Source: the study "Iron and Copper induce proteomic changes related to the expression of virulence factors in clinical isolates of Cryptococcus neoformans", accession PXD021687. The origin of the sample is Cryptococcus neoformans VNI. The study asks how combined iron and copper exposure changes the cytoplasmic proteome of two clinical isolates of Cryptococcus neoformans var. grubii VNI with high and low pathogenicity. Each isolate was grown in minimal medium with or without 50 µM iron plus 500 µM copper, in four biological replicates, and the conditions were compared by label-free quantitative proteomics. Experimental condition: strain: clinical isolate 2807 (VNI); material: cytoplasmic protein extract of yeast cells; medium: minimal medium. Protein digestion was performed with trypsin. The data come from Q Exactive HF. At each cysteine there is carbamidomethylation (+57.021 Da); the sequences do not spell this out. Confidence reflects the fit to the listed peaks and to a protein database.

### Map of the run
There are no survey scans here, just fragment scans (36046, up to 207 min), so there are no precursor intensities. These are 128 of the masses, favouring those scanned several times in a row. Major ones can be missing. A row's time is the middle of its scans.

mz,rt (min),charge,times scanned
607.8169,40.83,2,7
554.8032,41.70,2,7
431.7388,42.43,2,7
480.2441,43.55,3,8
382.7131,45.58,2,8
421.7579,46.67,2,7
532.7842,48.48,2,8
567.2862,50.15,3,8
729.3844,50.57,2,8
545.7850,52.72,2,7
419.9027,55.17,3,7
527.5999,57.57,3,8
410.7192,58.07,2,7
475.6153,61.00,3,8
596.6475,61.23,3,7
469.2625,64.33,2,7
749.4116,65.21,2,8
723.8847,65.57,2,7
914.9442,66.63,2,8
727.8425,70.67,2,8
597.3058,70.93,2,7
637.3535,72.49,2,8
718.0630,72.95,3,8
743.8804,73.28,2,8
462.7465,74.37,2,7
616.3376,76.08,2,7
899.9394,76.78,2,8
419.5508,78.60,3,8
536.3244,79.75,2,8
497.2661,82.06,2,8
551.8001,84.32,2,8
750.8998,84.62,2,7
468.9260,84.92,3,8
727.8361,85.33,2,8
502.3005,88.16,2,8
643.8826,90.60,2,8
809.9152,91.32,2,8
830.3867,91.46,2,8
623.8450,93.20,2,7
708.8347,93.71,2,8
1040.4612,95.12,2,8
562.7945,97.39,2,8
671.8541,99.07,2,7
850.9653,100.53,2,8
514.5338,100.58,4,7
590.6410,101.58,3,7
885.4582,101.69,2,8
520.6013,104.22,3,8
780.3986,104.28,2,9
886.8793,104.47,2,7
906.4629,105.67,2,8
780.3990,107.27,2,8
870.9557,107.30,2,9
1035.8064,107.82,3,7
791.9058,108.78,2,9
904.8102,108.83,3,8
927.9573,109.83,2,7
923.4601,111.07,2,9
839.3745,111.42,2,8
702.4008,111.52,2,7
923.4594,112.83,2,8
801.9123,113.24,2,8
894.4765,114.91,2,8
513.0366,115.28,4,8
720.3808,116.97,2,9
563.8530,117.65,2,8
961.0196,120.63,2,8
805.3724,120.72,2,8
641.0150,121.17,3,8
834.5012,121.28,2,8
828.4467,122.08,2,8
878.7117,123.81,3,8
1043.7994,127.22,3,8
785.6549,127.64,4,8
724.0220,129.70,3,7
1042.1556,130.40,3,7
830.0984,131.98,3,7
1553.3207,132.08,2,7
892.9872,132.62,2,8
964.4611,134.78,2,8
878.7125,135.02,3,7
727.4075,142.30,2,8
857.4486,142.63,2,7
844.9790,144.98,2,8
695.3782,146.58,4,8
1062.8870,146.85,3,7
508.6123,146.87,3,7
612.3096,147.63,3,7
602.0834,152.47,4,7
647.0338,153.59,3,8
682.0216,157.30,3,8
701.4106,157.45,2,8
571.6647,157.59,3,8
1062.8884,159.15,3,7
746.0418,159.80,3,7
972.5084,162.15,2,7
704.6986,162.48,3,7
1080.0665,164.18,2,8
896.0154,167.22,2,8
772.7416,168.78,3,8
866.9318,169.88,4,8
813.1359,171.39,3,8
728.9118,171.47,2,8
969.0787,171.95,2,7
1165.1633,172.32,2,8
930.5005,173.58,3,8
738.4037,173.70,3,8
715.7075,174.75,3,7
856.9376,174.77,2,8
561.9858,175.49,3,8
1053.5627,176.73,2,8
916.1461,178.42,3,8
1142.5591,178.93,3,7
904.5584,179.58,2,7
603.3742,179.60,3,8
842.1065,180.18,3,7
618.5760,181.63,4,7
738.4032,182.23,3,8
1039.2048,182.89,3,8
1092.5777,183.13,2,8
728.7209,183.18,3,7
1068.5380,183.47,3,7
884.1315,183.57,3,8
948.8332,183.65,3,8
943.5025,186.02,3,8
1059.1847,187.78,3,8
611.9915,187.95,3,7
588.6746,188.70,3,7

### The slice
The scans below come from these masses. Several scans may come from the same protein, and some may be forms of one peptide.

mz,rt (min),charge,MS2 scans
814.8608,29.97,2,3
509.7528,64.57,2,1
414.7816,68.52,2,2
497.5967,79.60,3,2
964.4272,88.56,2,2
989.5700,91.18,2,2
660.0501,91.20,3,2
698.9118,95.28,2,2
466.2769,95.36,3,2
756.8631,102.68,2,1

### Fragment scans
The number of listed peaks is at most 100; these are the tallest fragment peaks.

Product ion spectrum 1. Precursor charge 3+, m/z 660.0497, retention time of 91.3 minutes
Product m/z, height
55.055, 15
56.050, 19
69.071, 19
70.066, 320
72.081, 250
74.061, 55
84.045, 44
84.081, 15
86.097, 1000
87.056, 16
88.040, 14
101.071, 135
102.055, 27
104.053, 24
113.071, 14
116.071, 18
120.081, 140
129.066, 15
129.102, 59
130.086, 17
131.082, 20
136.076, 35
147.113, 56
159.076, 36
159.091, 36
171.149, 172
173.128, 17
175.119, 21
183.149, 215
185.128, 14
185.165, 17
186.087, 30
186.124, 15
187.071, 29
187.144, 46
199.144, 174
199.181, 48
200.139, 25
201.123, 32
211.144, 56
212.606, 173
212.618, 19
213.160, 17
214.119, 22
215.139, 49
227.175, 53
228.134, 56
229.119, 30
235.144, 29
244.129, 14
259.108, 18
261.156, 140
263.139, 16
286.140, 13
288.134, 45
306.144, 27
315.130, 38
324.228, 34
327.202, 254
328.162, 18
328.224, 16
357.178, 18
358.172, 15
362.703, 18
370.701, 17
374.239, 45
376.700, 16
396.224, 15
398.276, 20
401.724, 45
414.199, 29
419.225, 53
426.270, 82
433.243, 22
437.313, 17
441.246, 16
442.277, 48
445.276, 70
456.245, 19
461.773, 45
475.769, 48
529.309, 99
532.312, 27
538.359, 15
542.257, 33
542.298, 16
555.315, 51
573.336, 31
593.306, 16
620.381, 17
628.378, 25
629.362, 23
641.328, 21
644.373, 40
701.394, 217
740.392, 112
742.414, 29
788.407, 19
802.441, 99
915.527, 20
Peak identities: 70.066 is imm(P); 72.081 is imm(V); 74.061 is y1^2; 84.045 is imm(E-18); 84.081 is imm(K-17); 86.097 is imm(L/I); 87.056 is imm(N); 101.071 is imm(Q); 102.055 is imm(E); 129.066 is internal-GA; 129.102 is y1-18; 130.086 is y1-17; 131.082 is y2^2; 147.113 is y1; 171.149 is a2; 183.149 is internal-PI-28; 185.128 is internal-AI; 186.087 is internal-GQ; 187.071 is internal-EG; 187.144 is internal-LT-28; 199.144 is b2; 199.181 is internal-II-28; 200.139 is internal-VQ-28; 201.123 is internal-VE-28; 211.144 is internal-PI; 215.139 is internal-LT; 227.175 is internal-II; 228.134 is internal-VQ; 229.119 is internal-VE; 244.129 is y2-17; 261.156 is y2; 286.140 is internal-VEG; 315.130 is internal-EGQ; 324.228 is internal-PII; 327.202 is b3; 328.162 is internal-GAQA; 328.224 is internal-ILT; 357.178 is internal-QVE; 358.172 is internal-TGAQ; 374.239 is y3; 396.224 is internal-GQPI; 398.276 is a4; 401.724 is y8^2; 414.199 is internal-QVEG; 426.270 is b4; 437.313 is internal-PIIL; 445.276 is y4; 456.245 is internal-VQVE; 538.359 is internal-PIILT; 555.315 is b5; 573.336 is y5; 644.373 is y6; 701.394 is y7; 740.392 is b7; 802.441 is y8; 915.527 is y9
Putative peptide: VVQVEGQPIILTGAQAINK (near certain)
From: Acetyl-CoA carboxylase/biotin carboxylase (CNAG_05759, J9VTZ1)
Probably co-isolated: GTFVEFRNGMVNVSPIGR, charge 3, m/z 660.67; its peaks: 159.076 is b2; 175.119 is y1; 306.144 is b3; 442.277 is y4; 529.309 is y5; 628.378 is y6

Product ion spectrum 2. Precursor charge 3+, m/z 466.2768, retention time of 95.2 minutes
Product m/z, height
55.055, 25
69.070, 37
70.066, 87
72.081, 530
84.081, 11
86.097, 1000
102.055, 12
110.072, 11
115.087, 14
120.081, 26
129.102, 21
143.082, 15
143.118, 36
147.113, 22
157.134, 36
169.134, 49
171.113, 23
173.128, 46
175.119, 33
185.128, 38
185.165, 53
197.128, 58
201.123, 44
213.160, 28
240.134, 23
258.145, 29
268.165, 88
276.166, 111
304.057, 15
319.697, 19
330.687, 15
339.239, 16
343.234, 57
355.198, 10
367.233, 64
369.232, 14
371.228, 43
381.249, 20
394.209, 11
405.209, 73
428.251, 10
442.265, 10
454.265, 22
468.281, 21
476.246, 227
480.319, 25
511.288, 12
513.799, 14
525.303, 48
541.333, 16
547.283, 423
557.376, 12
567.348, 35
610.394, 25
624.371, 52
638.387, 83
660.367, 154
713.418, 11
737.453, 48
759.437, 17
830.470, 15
Peak identities: 70.066 is imm(P); 72.081 is imm(V); 86.097 is imm(L/I); 102.055 is imm(E); 115.087 is internal-AA-28; 143.082 is internal-AA; 143.118 is internal-GI-28; 157.134 is internal-IA-28; 169.134 is internal-PV-28; 171.113 is internal-GI; 173.128 is a2; 175.119 is y1; 185.128 is internal-IA; 185.165 is internal-VI-28; 197.128 is internal-PV; 201.123 is b2; 213.160 is internal-VI; 240.134 is b3-18; 258.145 is b3; 268.165 is internal-GIP; 276.166 is y2; 330.687 is y6^2; 343.234 is a4; 355.198 is internal-SGIP; 367.233 is internal-GIPV; 371.228 is b4; 381.249 is internal-IPVA; 405.209 is y3; 468.281 is b5; 476.246 is y4; 480.319 is internal-PVAVI; 513.799 is y10^2; 547.283 is y5; 567.348 is b6; 610.394 is a7; 638.387 is b7; 660.367 is y6; 737.453 is b8; 759.437 is y7; 830.470 is y8
Putative peptide: ISGIPVAVIAAETR (near certain)
From: Acetyl-CoA carboxylase/biotin carboxylase (CNAG_05759, J9VTZ1)

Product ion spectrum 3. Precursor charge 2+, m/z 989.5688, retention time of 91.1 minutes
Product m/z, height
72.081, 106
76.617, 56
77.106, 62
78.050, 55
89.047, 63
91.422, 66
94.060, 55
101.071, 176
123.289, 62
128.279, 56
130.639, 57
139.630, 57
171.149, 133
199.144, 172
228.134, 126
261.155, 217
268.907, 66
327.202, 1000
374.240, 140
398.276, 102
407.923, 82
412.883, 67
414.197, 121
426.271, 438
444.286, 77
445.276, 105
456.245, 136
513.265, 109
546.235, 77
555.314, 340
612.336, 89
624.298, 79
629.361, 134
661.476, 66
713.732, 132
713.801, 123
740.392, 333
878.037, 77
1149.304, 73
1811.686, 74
Same neutral mass as scan 1, in a different charge state and at about the same time. Shared peaks include that scan's b2, b3, b4, b5, b7, y2, y3 and y4.
Peak identities: 72.081 is imm(V); 101.071 is imm(Q); 171.149 is a2; 199.144 is b2; 228.134 is internal-VQ; 261.155 is y2; 327.202 is b3; 374.240 is y3; 398.276 is a4; 414.197 is internal-QVEG; 426.271 is b4; 445.276 is y4; 456.245 is internal-VQVE; 555.314 is b5; 612.336 is b6; 740.392 is b7
Putative peptide: VVQVEGQPIILTGAQAINK (near certain)
From: Acetyl-CoA carboxylase/biotin carboxylase (CNAG_05759, J9VTZ1)

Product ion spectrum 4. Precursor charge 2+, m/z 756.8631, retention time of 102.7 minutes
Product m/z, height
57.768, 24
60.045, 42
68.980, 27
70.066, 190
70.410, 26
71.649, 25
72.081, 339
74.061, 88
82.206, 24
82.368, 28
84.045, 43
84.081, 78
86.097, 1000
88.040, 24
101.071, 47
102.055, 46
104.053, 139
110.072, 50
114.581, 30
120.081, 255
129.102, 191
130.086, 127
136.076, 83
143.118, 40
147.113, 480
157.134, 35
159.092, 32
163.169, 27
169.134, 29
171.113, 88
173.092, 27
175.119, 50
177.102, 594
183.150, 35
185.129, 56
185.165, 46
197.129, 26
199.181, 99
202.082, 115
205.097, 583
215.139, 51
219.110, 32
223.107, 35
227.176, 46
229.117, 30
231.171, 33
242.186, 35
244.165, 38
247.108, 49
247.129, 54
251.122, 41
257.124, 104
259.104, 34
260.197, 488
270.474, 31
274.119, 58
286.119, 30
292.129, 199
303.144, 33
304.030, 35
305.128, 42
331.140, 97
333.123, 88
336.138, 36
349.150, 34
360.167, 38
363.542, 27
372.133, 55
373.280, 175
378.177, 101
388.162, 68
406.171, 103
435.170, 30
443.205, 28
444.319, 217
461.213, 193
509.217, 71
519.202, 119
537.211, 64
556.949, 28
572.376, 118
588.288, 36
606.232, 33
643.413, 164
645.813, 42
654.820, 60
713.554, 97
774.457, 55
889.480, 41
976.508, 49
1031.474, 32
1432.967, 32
Peak identities: 60.045 is imm(S); 84.045 is imm(Q-17); 84.081 is imm(K-17); 86.097 is imm(L/I); 88.040 is imm(D); 101.071 is imm(Q); 104.053 is imm(M); 120.081 is imm(F); 129.102 is y1-18; 130.086 is y1-17; 147.113 is y1; 157.134 is internal-AI-28; 177.102 is a2; 185.129 is internal-AI; 199.181 is internal-IL-28; 202.082 is internal-SGG; 205.097 is b2; 227.176 is internal-IL; 242.186 is y2-18; 260.197 is y2; 274.119 is b3-18; 292.129 is b3; 331.140 is b4-18; 333.123 is internal-SGGM; 349.150 is b4; 373.280 is y3; 378.177 is a5; 388.162 is b5-18; 406.171 is b5; 444.319 is y4; 509.217 is a6; 519.202 is b6-18; 537.211 is b6; 572.376 is y5; 606.232 is b7-18; 643.413 is y6; 645.813 is y13-18^2; 654.820 is y13^2; 774.457 is y7; 889.480 is y8; 976.508 is y9
Putative peptide: GFSGGMSDMAQAILK (near certain)
From: Acetyl-CoA carboxylase/biotin carboxylase (CNAG_05759, J9VTZ1)

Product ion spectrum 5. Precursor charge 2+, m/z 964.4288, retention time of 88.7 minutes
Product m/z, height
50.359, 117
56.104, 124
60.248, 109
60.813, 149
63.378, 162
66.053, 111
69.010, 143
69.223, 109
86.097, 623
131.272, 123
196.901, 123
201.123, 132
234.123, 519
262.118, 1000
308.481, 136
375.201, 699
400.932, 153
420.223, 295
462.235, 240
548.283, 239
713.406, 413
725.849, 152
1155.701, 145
Peak identities: 86.097 is imm(L/I); 201.123 is internal-LS; 234.123 is a2; 262.118 is b2; 375.201 is b3; 420.223 is y3; 462.235 is b4; 548.283 is y4
Putative peptide: NFLSGCSEDVDGVQSWK (very likely)
From: Acetyl-CoA carboxylase/biotin carboxylase (CNAG_05759, J9VTZ1)

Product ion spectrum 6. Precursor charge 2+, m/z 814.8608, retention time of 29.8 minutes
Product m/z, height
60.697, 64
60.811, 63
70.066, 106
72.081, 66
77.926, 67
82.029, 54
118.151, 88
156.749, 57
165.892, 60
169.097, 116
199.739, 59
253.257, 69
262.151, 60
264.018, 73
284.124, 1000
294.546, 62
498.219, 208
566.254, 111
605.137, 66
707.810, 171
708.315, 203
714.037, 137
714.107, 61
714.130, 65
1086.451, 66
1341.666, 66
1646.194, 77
Peak identities: 70.066 is imm(P); 72.081 is imm(V); 262.151 is y2; 284.124 is internal-DPA; 498.219 is b5; 566.254 is y10^2; 707.810 is y13^2; 708.315 is y13^2 isotope
Putative peptide: VDPADPANENSQESR (toss-up)
From: Acetyl-CoA carboxylase/biotin carboxylase (CNAG_05759, J9VTZ1), if the peptide is right

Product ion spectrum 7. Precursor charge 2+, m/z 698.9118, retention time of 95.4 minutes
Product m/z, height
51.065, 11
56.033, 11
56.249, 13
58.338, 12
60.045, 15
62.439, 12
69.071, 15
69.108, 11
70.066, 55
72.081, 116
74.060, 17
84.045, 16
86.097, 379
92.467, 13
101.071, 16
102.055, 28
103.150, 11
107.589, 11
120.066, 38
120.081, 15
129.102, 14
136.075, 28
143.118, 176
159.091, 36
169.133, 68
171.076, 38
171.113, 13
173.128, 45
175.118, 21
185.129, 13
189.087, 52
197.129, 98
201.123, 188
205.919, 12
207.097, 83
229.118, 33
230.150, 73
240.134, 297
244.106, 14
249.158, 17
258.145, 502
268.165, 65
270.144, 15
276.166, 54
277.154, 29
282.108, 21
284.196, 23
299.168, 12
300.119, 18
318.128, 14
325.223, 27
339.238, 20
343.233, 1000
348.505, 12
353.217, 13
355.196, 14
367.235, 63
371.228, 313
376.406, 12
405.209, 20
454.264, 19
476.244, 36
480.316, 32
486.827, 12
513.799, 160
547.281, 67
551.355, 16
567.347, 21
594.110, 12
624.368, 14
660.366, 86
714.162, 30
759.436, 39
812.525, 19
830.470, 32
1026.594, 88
The same neutral mass as scan 2, at another charge and at about the same time. Shared peaks include scan 2's y2, y3, y4, y5, y6, y7, y8 and y10^2.
Peak identities: 60.045 is imm(S); 70.066 is imm(P); 72.081 is imm(V); 74.060 is imm(T); 84.045 is imm(E-18); 86.097 is imm(L/I); 102.055 is imm(E); 143.118 is internal-GI-28; 169.133 is internal-PV-28; 171.113 is internal-GI; 173.128 is a2; 175.118 is y1; 185.129 is internal-IA; 197.129 is internal-PV; 201.123 is b2; 230.150 is a3; 240.134 is b3-18; 258.145 is b3; 268.165 is internal-GIP; 276.166 is y2; 284.196 is internal-AVI; 343.233 is a4; 353.217 is b4-18; 355.196 is internal-SGIP; 367.235 is internal-GIPV; 371.228 is b4; 405.209 is y3; 476.244 is y4; 480.316 is internal-PVAVI; 513.799 is y10^2; 547.281 is y5; 551.355 is internal-PVAVIA; 567.347 is b6; 660.366 is y6; 759.436 is y7; 830.470 is y8; 1026.594 is y10
Putative peptide: ISGIPVAVIAAETR (near certain)
From: Acetyl-CoA carboxylase/biotin carboxylase (CNAG_05759, J9VTZ1)

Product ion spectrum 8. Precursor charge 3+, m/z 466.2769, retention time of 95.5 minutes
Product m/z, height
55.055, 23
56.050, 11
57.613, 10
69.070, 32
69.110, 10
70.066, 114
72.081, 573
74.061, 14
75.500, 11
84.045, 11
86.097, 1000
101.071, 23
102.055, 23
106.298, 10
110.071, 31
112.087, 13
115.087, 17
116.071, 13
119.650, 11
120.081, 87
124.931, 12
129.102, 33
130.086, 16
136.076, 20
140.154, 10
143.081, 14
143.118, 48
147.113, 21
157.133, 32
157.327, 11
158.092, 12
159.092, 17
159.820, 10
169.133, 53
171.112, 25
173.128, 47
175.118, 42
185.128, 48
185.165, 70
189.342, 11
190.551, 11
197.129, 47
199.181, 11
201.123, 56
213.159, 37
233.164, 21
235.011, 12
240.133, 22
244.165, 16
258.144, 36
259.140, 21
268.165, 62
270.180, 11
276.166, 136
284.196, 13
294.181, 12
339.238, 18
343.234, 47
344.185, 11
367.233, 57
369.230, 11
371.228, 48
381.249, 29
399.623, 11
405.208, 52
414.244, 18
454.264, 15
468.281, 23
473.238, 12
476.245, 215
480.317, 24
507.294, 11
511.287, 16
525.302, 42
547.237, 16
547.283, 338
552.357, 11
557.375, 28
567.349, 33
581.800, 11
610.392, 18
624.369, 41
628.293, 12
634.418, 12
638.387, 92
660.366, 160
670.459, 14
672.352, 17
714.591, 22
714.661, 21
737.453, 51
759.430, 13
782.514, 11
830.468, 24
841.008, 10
Same neutral mass as scan 7, in a different charge state and at about the same time. Recurring here: scan 7's y1, y2, y3, y4, y5, y6, y7 and y8.
Peak identities: 70.066 is imm(P); 72.081 is imm(V); 74.061 is imm(T); 84.045 is imm(E-18); 86.097 is imm(L/I); 102.055 is imm(E); 112.087 is imm(R-17); 115.087 is internal-AA-28; 143.081 is internal-AA; 143.118 is internal-GI-28; 157.133 is internal-IA-28; 158.092 is y1-17; 169.133 is internal-PV-28; 171.112 is internal-GI; 173.128 is a2; 175.118 is y1; 185.128 is internal-IA; 185.165 is internal-VI-28; 197.129 is internal-PV; 201.123 is b2; 213.159 is internal-VI; 240.133 is b3-18; 258.144 is b3; 259.140 is y2-17; 268.165 is internal-GIP; 270.180 is internal-VAV; 276.166 is y2; 284.196 is internal-AVI; 343.234 is a4; 367.233 is internal-GIPV; 371.228 is b4; 381.249 is internal-IPVA; 405.208 is y3; 468.281 is b5; 476.245 is y4; 480.317 is internal-PVAVI; 547.283 is y5; 567.349 is b6; 610.392 is a7; 638.387 is b7; 660.366 is y6; 737.453 is b8; 759.430 is y7; 830.468 is y8
Putative peptide: ISGIPVAVIAAETR (near certain)
From: Acetyl-CoA carboxylase/biotin carboxylase (CNAG_05759, J9VTZ1)

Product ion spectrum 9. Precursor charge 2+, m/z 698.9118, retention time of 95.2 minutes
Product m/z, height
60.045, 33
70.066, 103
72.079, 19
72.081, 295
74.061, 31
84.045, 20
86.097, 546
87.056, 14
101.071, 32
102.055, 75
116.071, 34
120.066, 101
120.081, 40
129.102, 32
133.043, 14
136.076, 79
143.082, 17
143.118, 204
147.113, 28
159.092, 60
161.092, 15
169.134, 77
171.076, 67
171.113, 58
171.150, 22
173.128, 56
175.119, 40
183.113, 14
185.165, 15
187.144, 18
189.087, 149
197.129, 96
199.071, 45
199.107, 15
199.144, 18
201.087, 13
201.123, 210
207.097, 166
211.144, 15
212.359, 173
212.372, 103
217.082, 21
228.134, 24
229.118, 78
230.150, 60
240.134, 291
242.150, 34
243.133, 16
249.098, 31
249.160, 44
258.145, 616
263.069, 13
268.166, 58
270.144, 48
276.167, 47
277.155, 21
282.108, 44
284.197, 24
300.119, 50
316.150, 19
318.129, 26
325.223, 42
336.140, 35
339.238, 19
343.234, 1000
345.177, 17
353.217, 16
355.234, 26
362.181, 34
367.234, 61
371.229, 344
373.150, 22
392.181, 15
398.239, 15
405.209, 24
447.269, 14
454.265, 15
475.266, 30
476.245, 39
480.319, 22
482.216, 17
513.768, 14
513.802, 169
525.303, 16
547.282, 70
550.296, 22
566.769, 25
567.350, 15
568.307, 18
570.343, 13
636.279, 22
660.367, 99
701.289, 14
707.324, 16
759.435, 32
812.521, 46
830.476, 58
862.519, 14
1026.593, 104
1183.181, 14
The same precursor as scan 7 and at about the same time. Recurring here: scan 7's y3, y4, y5, y6, y7, y8, y10 and y10^2.
Peak identities: 60.045 is imm(S); 70.066 is imm(P); 72.081 is imm(V); 74.061 is imm(T); 84.045 is imm(E-18); 86.097 is imm(L/I); 102.055 is imm(E); 143.082 is internal-AA; 143.118 is internal-GI-28; 169.134 is internal-PV-28; 171.113 is internal-GI; 173.128 is a2; 175.119 is y1; 183.113 is b2-18; 197.129 is internal-PV; 201.087 is internal-AE; 201.123 is b2; 211.144 is internal-IP; 230.150 is a3; 240.134 is b3-18; 258.145 is b3; 268.166 is internal-GIP; 276.167 is y2; 284.197 is internal-AVI; 343.234 is a4; 353.217 is b4-18; 355.234 is internal-AVIA; 367.234 is internal-GIPV; 371.229 is b4; 405.209 is y3; 476.245 is y4; 480.319 is internal-PVAVI; 513.802 is y10^2; 547.282 is y5; 567.350 is b6; 570.343 is y11^2; 660.367 is y6; 759.435 is y7; 830.476 is y8; 1026.593 is y10
Putative peptide: ISGIPVAVIAAETR (near certain)
From: Acetyl-CoA carboxylase/biotin carboxylase (CNAG_05759, J9VTZ1)

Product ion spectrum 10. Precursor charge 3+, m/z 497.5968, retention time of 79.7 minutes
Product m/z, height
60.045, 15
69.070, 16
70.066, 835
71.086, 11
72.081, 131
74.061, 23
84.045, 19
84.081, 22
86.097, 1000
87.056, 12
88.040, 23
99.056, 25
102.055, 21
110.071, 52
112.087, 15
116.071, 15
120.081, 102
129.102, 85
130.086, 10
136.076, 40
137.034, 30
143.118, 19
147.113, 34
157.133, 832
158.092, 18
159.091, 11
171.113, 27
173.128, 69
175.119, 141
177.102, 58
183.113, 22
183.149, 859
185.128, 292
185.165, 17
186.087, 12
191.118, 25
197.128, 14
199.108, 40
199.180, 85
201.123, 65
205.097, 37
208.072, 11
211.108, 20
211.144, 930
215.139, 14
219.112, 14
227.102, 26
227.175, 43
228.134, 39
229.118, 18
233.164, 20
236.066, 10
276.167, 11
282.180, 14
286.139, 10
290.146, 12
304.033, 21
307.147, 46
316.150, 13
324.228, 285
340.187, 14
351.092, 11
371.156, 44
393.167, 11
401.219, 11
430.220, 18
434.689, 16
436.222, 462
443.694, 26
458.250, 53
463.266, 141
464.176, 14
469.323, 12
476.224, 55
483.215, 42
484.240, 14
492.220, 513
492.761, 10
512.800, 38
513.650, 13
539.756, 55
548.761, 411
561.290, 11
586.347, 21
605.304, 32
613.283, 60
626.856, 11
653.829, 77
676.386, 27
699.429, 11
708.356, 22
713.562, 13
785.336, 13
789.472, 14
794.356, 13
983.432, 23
Peak identities: 70.066 is imm(P); 74.061 is imm(T); 86.097 is imm(L/I); 88.040 is imm(D); 110.071 is imm(H); 112.087 is imm(R-17); 157.133 is a2; 158.092 is y1-17; 159.091 is imm(W); 171.113 is internal-PT-28; 175.119 is y1; 183.149 is internal-IP-28; 185.128 is b2; 199.108 is internal-PT; 199.180 is internal-IL-28; 211.144 is internal-IP; 227.175 is internal-IL; 282.180 is b3; 290.146 is y2; 307.147 is y4^2; 324.228 is internal-IPI; 371.156 is internal-PTGD; 393.167 is y6^2; 434.689 is y7-18^2; 436.222 is y11^3; 443.694 is y7^2; 476.224 is y3; 483.215 is y8-18^2; 492.220 is y8^2; 539.756 is y9-18^2; 548.761 is y9^2; 605.304 is y10^2; 613.283 is y4; 653.829 is y11^2; 785.336 is y6; 983.432 is y8
Putative peptide: AIPILPTGDHWDR (near certain)
From: Acetyl-CoA carboxylase/biotin carboxylase (CNAG_05759, J9VTZ1)

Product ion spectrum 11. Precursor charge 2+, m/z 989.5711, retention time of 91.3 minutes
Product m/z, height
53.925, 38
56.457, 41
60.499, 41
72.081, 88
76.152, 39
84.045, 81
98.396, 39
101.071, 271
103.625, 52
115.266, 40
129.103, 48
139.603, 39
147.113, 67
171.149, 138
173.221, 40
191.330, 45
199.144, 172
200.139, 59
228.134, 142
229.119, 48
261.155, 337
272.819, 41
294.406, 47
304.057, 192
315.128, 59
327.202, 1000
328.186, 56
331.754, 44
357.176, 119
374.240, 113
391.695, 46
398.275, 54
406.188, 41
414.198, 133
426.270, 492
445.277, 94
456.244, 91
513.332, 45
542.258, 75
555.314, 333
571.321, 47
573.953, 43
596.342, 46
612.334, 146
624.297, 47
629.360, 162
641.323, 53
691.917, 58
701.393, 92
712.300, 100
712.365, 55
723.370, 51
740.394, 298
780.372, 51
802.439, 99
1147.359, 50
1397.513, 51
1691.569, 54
The same neutral mass as scan 1, at another charge and at about the same time. Recurring here: scan 1's b5, b7, y1, y2, y3, y4, y7 and y8.
Peak identities: 72.081 is imm(V); 84.045 is imm(E-18); 101.071 is imm(Q); 129.103 is y1-18; 147.113 is y1; 171.149 is a2; 199.144 is b2; 200.139 is internal-VQ-28; 228.134 is internal-VQ; 229.119 is internal-VE; 261.155 is y2; 315.128 is internal-EGQ; 327.202 is b3; 357.176 is internal-QVE; 374.240 is y3; 398.275 is a4; 414.198 is internal-QVEG; 426.270 is b4; 445.277 is y4; 456.244 is internal-VQVE; 555.314 is b5; 612.334 is b6; 701.393 is y7; 723.370 is b7-17; 740.394 is b7; 802.439 is y8
Putative peptide: VVQVEGQPIILTGAQAINK (near certain)
From: Acetyl-CoA carboxylase/biotin carboxylase (CNAG_05759, J9VTZ1)

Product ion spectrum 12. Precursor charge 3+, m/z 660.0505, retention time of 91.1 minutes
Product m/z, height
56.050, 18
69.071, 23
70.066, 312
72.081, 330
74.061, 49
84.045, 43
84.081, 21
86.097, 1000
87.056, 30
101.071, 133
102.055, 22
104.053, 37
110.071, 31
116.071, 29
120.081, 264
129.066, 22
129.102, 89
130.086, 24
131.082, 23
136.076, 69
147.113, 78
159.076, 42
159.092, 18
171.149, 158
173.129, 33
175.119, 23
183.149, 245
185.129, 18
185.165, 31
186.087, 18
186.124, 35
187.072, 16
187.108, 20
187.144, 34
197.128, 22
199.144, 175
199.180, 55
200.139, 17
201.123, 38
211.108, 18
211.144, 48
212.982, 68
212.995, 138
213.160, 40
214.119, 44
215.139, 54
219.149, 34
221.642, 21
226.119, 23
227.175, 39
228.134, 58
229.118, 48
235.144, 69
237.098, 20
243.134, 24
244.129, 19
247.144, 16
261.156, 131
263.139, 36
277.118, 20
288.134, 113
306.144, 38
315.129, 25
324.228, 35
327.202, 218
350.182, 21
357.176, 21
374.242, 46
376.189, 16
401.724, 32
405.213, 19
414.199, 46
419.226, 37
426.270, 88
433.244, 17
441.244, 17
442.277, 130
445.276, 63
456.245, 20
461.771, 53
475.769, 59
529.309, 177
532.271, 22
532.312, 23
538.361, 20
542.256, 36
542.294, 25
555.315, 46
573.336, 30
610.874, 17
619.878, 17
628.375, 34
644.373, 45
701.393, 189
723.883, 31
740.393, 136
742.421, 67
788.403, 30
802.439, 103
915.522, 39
The same neutral mass as scan 11, in a different charge state and at about the same time. Recurring here: that scan's b5, b7, y1, y2, y3, y4, y7 and y8.
Peak identities: 70.066 is imm(P); 72.081 is imm(V); 74.061 is y1^2; 84.045 is imm(E-18); 84.081 is imm(K-17); 86.097 is imm(L/I); 87.056 is imm(N); 101.071 is imm(Q); 102.055 is imm(E); 129.066 is internal-GA; 129.102 is y1-18; 130.086 is y1-17; 131.082 is y2^2; 147.113 is y1; 171.149 is a2; 183.149 is internal-PI-28; 185.129 is internal-AI; 186.087 is internal-GQ; 187.072 is internal-EG; 187.144 is internal-LT-28; 197.128 is internal-LT-18; 199.144 is b2; 199.180 is internal-II-28; 200.139 is internal-VQ-28; 201.123 is internal-VE-28; 211.108 is internal-VE-18; 211.144 is internal-PI; 215.139 is internal-LT; 226.119 is internal-QP; 227.175 is internal-II; 228.134 is internal-VQ; 229.118 is internal-VE; 244.129 is y2-17; 261.156 is y2; 315.129 is internal-EGQ; 324.228 is internal-PII; 327.202 is b3; 357.176 is internal-QVE; 374.242 is y3; 401.724 is y8^2; 414.199 is internal-QVEG; 426.270 is b4; 445.276 is y4; 456.245 is internal-VQVE; 538.361 is internal-PIILT; 555.315 is b5; 573.336 is y5; 610.874 is y12-18^2; 619.878 is y12^2; 644.373 is y6; 701.393 is y7; 740.393 is b7; 802.439 is y8; 915.522 is y9
Putative peptide: VVQVEGQPIILTGAQAINK (near certain)
From: Acetyl-CoA carboxylase/biotin carboxylase (CNAG_05759, J9VTZ1)
Probably co-isolated: GTFVEFRNGMVNVSPIGR, charge 3, m/z 660.67; its peaks: 159.076 is b2; 175.119 is y1; 306.144 is b3; 405.213 is b4; 442.277 is y4; 529.309 is y5; 628.375 is y6; 742.421 is y7

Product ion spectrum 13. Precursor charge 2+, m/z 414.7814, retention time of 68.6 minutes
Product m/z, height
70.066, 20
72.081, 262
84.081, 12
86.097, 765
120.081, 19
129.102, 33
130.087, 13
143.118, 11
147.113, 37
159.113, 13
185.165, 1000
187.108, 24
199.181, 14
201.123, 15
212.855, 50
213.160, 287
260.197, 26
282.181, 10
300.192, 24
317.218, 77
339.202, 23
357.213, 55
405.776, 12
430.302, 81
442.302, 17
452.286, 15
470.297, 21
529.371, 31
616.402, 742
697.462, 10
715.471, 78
Peak identities: 72.081 is imm(V); 84.081 is imm(K-17); 86.097 is imm(L/I); 129.102 is y1-18; 130.087 is y1-17; 147.113 is y1; 159.113 is internal-VS-28; 185.165 is a2; 187.108 is internal-VS; 213.160 is b2; 260.197 is y2; 282.181 is b3-18; 300.192 is b3; 317.218 is y3; 357.213 is internal-SVIG; 405.776 is prec-18^2; 430.302 is y4; 529.371 is y5; 616.402 is y6; 697.462 is y7-18; 715.471 is y7
Putative peptide: LVSVIGLK (near certain)
From: Acetyl-CoA carboxylase/biotin carboxylase (CNAG_05759, J9VTZ1)

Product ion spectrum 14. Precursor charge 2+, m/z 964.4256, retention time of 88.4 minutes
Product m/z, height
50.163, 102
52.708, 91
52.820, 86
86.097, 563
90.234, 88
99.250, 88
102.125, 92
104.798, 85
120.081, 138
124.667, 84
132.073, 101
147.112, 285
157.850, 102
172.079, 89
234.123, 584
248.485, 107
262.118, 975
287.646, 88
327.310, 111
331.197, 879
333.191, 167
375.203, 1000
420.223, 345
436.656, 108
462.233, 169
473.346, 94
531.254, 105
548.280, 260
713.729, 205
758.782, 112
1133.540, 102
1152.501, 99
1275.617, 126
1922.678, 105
Same precursor as scan 5 and at about the same time. Shared peaks include scan 5's b2, b3, b4, y3 and y4.
Peak identities: 86.097 is imm(L/I); 120.081 is imm(F); 147.112 is y1; 234.123 is a2; 262.118 is b2; 333.191 is y2; 375.203 is b3; 420.223 is y3; 462.233 is b4; 531.254 is y4-17; 548.280 is y4
Putative peptide: NFLSGCSEDVDGVQSWK (very likely)
From: Acetyl-CoA carboxylase/biotin carboxylase (CNAG_05759, J9VTZ1)

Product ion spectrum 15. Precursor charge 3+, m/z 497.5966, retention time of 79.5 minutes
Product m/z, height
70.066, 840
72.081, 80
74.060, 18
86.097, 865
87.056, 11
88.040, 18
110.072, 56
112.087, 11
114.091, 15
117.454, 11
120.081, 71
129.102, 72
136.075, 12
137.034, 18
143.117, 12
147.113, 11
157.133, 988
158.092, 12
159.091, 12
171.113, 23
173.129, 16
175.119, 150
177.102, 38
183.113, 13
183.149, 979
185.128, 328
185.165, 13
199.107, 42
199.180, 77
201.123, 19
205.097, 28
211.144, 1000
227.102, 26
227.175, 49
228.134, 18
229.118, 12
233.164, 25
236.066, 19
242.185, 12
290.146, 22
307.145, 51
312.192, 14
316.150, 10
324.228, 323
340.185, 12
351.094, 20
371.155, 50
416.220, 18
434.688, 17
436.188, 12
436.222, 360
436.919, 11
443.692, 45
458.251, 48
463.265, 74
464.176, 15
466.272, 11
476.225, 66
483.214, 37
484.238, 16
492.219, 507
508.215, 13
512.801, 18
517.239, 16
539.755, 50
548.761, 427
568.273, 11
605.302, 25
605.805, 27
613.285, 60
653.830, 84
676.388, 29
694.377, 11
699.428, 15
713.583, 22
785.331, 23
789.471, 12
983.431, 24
The same precursor as scan 10 and at about the same time. Recurring here: scan 10's y6, y7^2, y8, y8^2, y9^2, y10^2, y11^2 and y11^3.
Peak identities: 70.066 is imm(P); 74.060 is imm(T); 86.097 is imm(L/I); 88.040 is imm(D); 110.072 is imm(H); 112.087 is imm(R-17); 157.133 is a2; 158.092 is y1-17; 159.091 is imm(W); 171.113 is internal-PT-28; 175.119 is y1; 183.149 is internal-IP-28; 185.128 is b2; 199.107 is internal-PT; 199.180 is internal-IL-28; 211.144 is internal-IP; 227.175 is internal-IL; 290.146 is y2; 307.145 is y4^2; 312.192 is internal-LPT; 324.228 is internal-IPI; 371.155 is internal-PTGD; 434.688 is y7-18^2; 436.222 is y11^3; 443.692 is y7^2; 476.225 is y3; 483.214 is y8-18^2; 492.219 is y8^2; 508.215 is internal-PTGDH; 539.755 is y9-18^2; 548.761 is y9^2; 605.302 is y10^2; 605.805 is y10^2 isotope; 613.285 is y4; 653.830 is y11^2; 785.331 is y6; 983.431 is y8
Putative peptide: AIPILPTGDHWDR (near certain)
From: Acetyl-CoA carboxylase/biotin carboxylase (CNAG_05759, J9VTZ1)

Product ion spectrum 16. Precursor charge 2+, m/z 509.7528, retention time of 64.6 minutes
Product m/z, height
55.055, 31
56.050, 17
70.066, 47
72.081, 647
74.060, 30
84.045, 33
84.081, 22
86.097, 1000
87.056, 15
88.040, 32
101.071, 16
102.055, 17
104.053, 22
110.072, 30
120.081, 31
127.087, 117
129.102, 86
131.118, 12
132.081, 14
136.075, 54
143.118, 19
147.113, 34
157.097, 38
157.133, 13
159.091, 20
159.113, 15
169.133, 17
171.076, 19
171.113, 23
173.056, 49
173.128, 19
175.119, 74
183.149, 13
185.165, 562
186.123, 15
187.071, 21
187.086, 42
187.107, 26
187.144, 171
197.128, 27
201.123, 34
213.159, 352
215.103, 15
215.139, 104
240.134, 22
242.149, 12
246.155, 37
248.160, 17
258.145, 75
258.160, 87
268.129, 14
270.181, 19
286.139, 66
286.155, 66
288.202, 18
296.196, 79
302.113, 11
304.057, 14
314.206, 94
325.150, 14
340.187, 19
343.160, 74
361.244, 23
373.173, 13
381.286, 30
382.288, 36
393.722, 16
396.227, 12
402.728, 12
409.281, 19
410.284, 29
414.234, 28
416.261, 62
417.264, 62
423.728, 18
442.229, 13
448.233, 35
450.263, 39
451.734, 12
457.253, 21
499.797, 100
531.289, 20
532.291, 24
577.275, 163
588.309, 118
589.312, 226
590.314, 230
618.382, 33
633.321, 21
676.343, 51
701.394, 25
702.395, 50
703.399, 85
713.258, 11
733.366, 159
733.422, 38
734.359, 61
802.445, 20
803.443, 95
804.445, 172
Peak identities: 72.081 is imm(V); 84.045 is imm(E-18); 86.097 is imm(L/I); 88.040 is a1; 102.055 is imm(E); 173.056 is b2; 175.119 is y1; 258.145 is a3; 268.129 is b3-18; 270.181 is internal-LGV; 286.139 is b3; 288.202 is y2; 325.150 is b4-18; 343.160 is b4; 414.234 is a5; 423.728 is y7^2; 442.229 is b5; 448.233 is y3; 577.275 is y4; 676.343 is y5; 733.366 is y6
Putative peptide: DGLGVECLR (near certain)
From: Acetyl-CoA carboxylase/biotin carboxylase (CNAG_05759, J9VTZ1)

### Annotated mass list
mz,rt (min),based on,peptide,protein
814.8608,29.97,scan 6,VDPADPANENSQESR (uncertain),"Acetyl-CoA carboxylase/biotin carboxylase (J9VTZ1), if the peptide is right"
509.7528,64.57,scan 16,DGLGVECLR,Acetyl-CoA carboxylase/biotin carboxylase (J9VTZ1)
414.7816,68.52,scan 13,LVSVIGLK,Acetyl-CoA carboxylase/biotin carboxylase (J9VTZ1)
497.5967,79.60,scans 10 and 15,AIPILPTGDHWDR,Acetyl-CoA carboxylase/biotin carboxylase (J9VTZ1)
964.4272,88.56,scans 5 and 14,NFLSGCSEDVDGVQSWK,Acetyl-CoA carboxylase/biotin carboxylase (J9VTZ1)
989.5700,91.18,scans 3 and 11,VVQVEGQPIILTGAQAINK,Acetyl-CoA carboxylase/biotin carboxylase (J9VTZ1)
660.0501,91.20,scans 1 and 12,VVQVEGQPIILTGAQAINK,Acetyl-CoA carboxylase/biotin carboxylase (J9VTZ1)
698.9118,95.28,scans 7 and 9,ISGIPVAVIAAETR,Acetyl-CoA carboxylase/biotin carboxylase (J9VTZ1)
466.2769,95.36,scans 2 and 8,ISGIPVAVIAAETR,Acetyl-CoA carboxylase/biotin carboxylase (J9VTZ1)
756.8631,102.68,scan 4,GFSGGMSDMAQAILK,Acetyl-CoA carboxylase/biotin carboxylase (J9VTZ1)

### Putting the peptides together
- Scans 1, 2, 3, 4, 5, 7, 8, 9, 10, 11, 12, 13, 14, 15 and 16: 7 peptides of Acetyl-CoA carboxylase/biotin carboxylase (CNAG_05759, J9VTZ1). These scans cover residues 1690-1706, 1746-1764, 1817-1829, 1844-1860, 1887-1900 and 1957-1971 of its 2237 residues. Scan 6 may belong here too.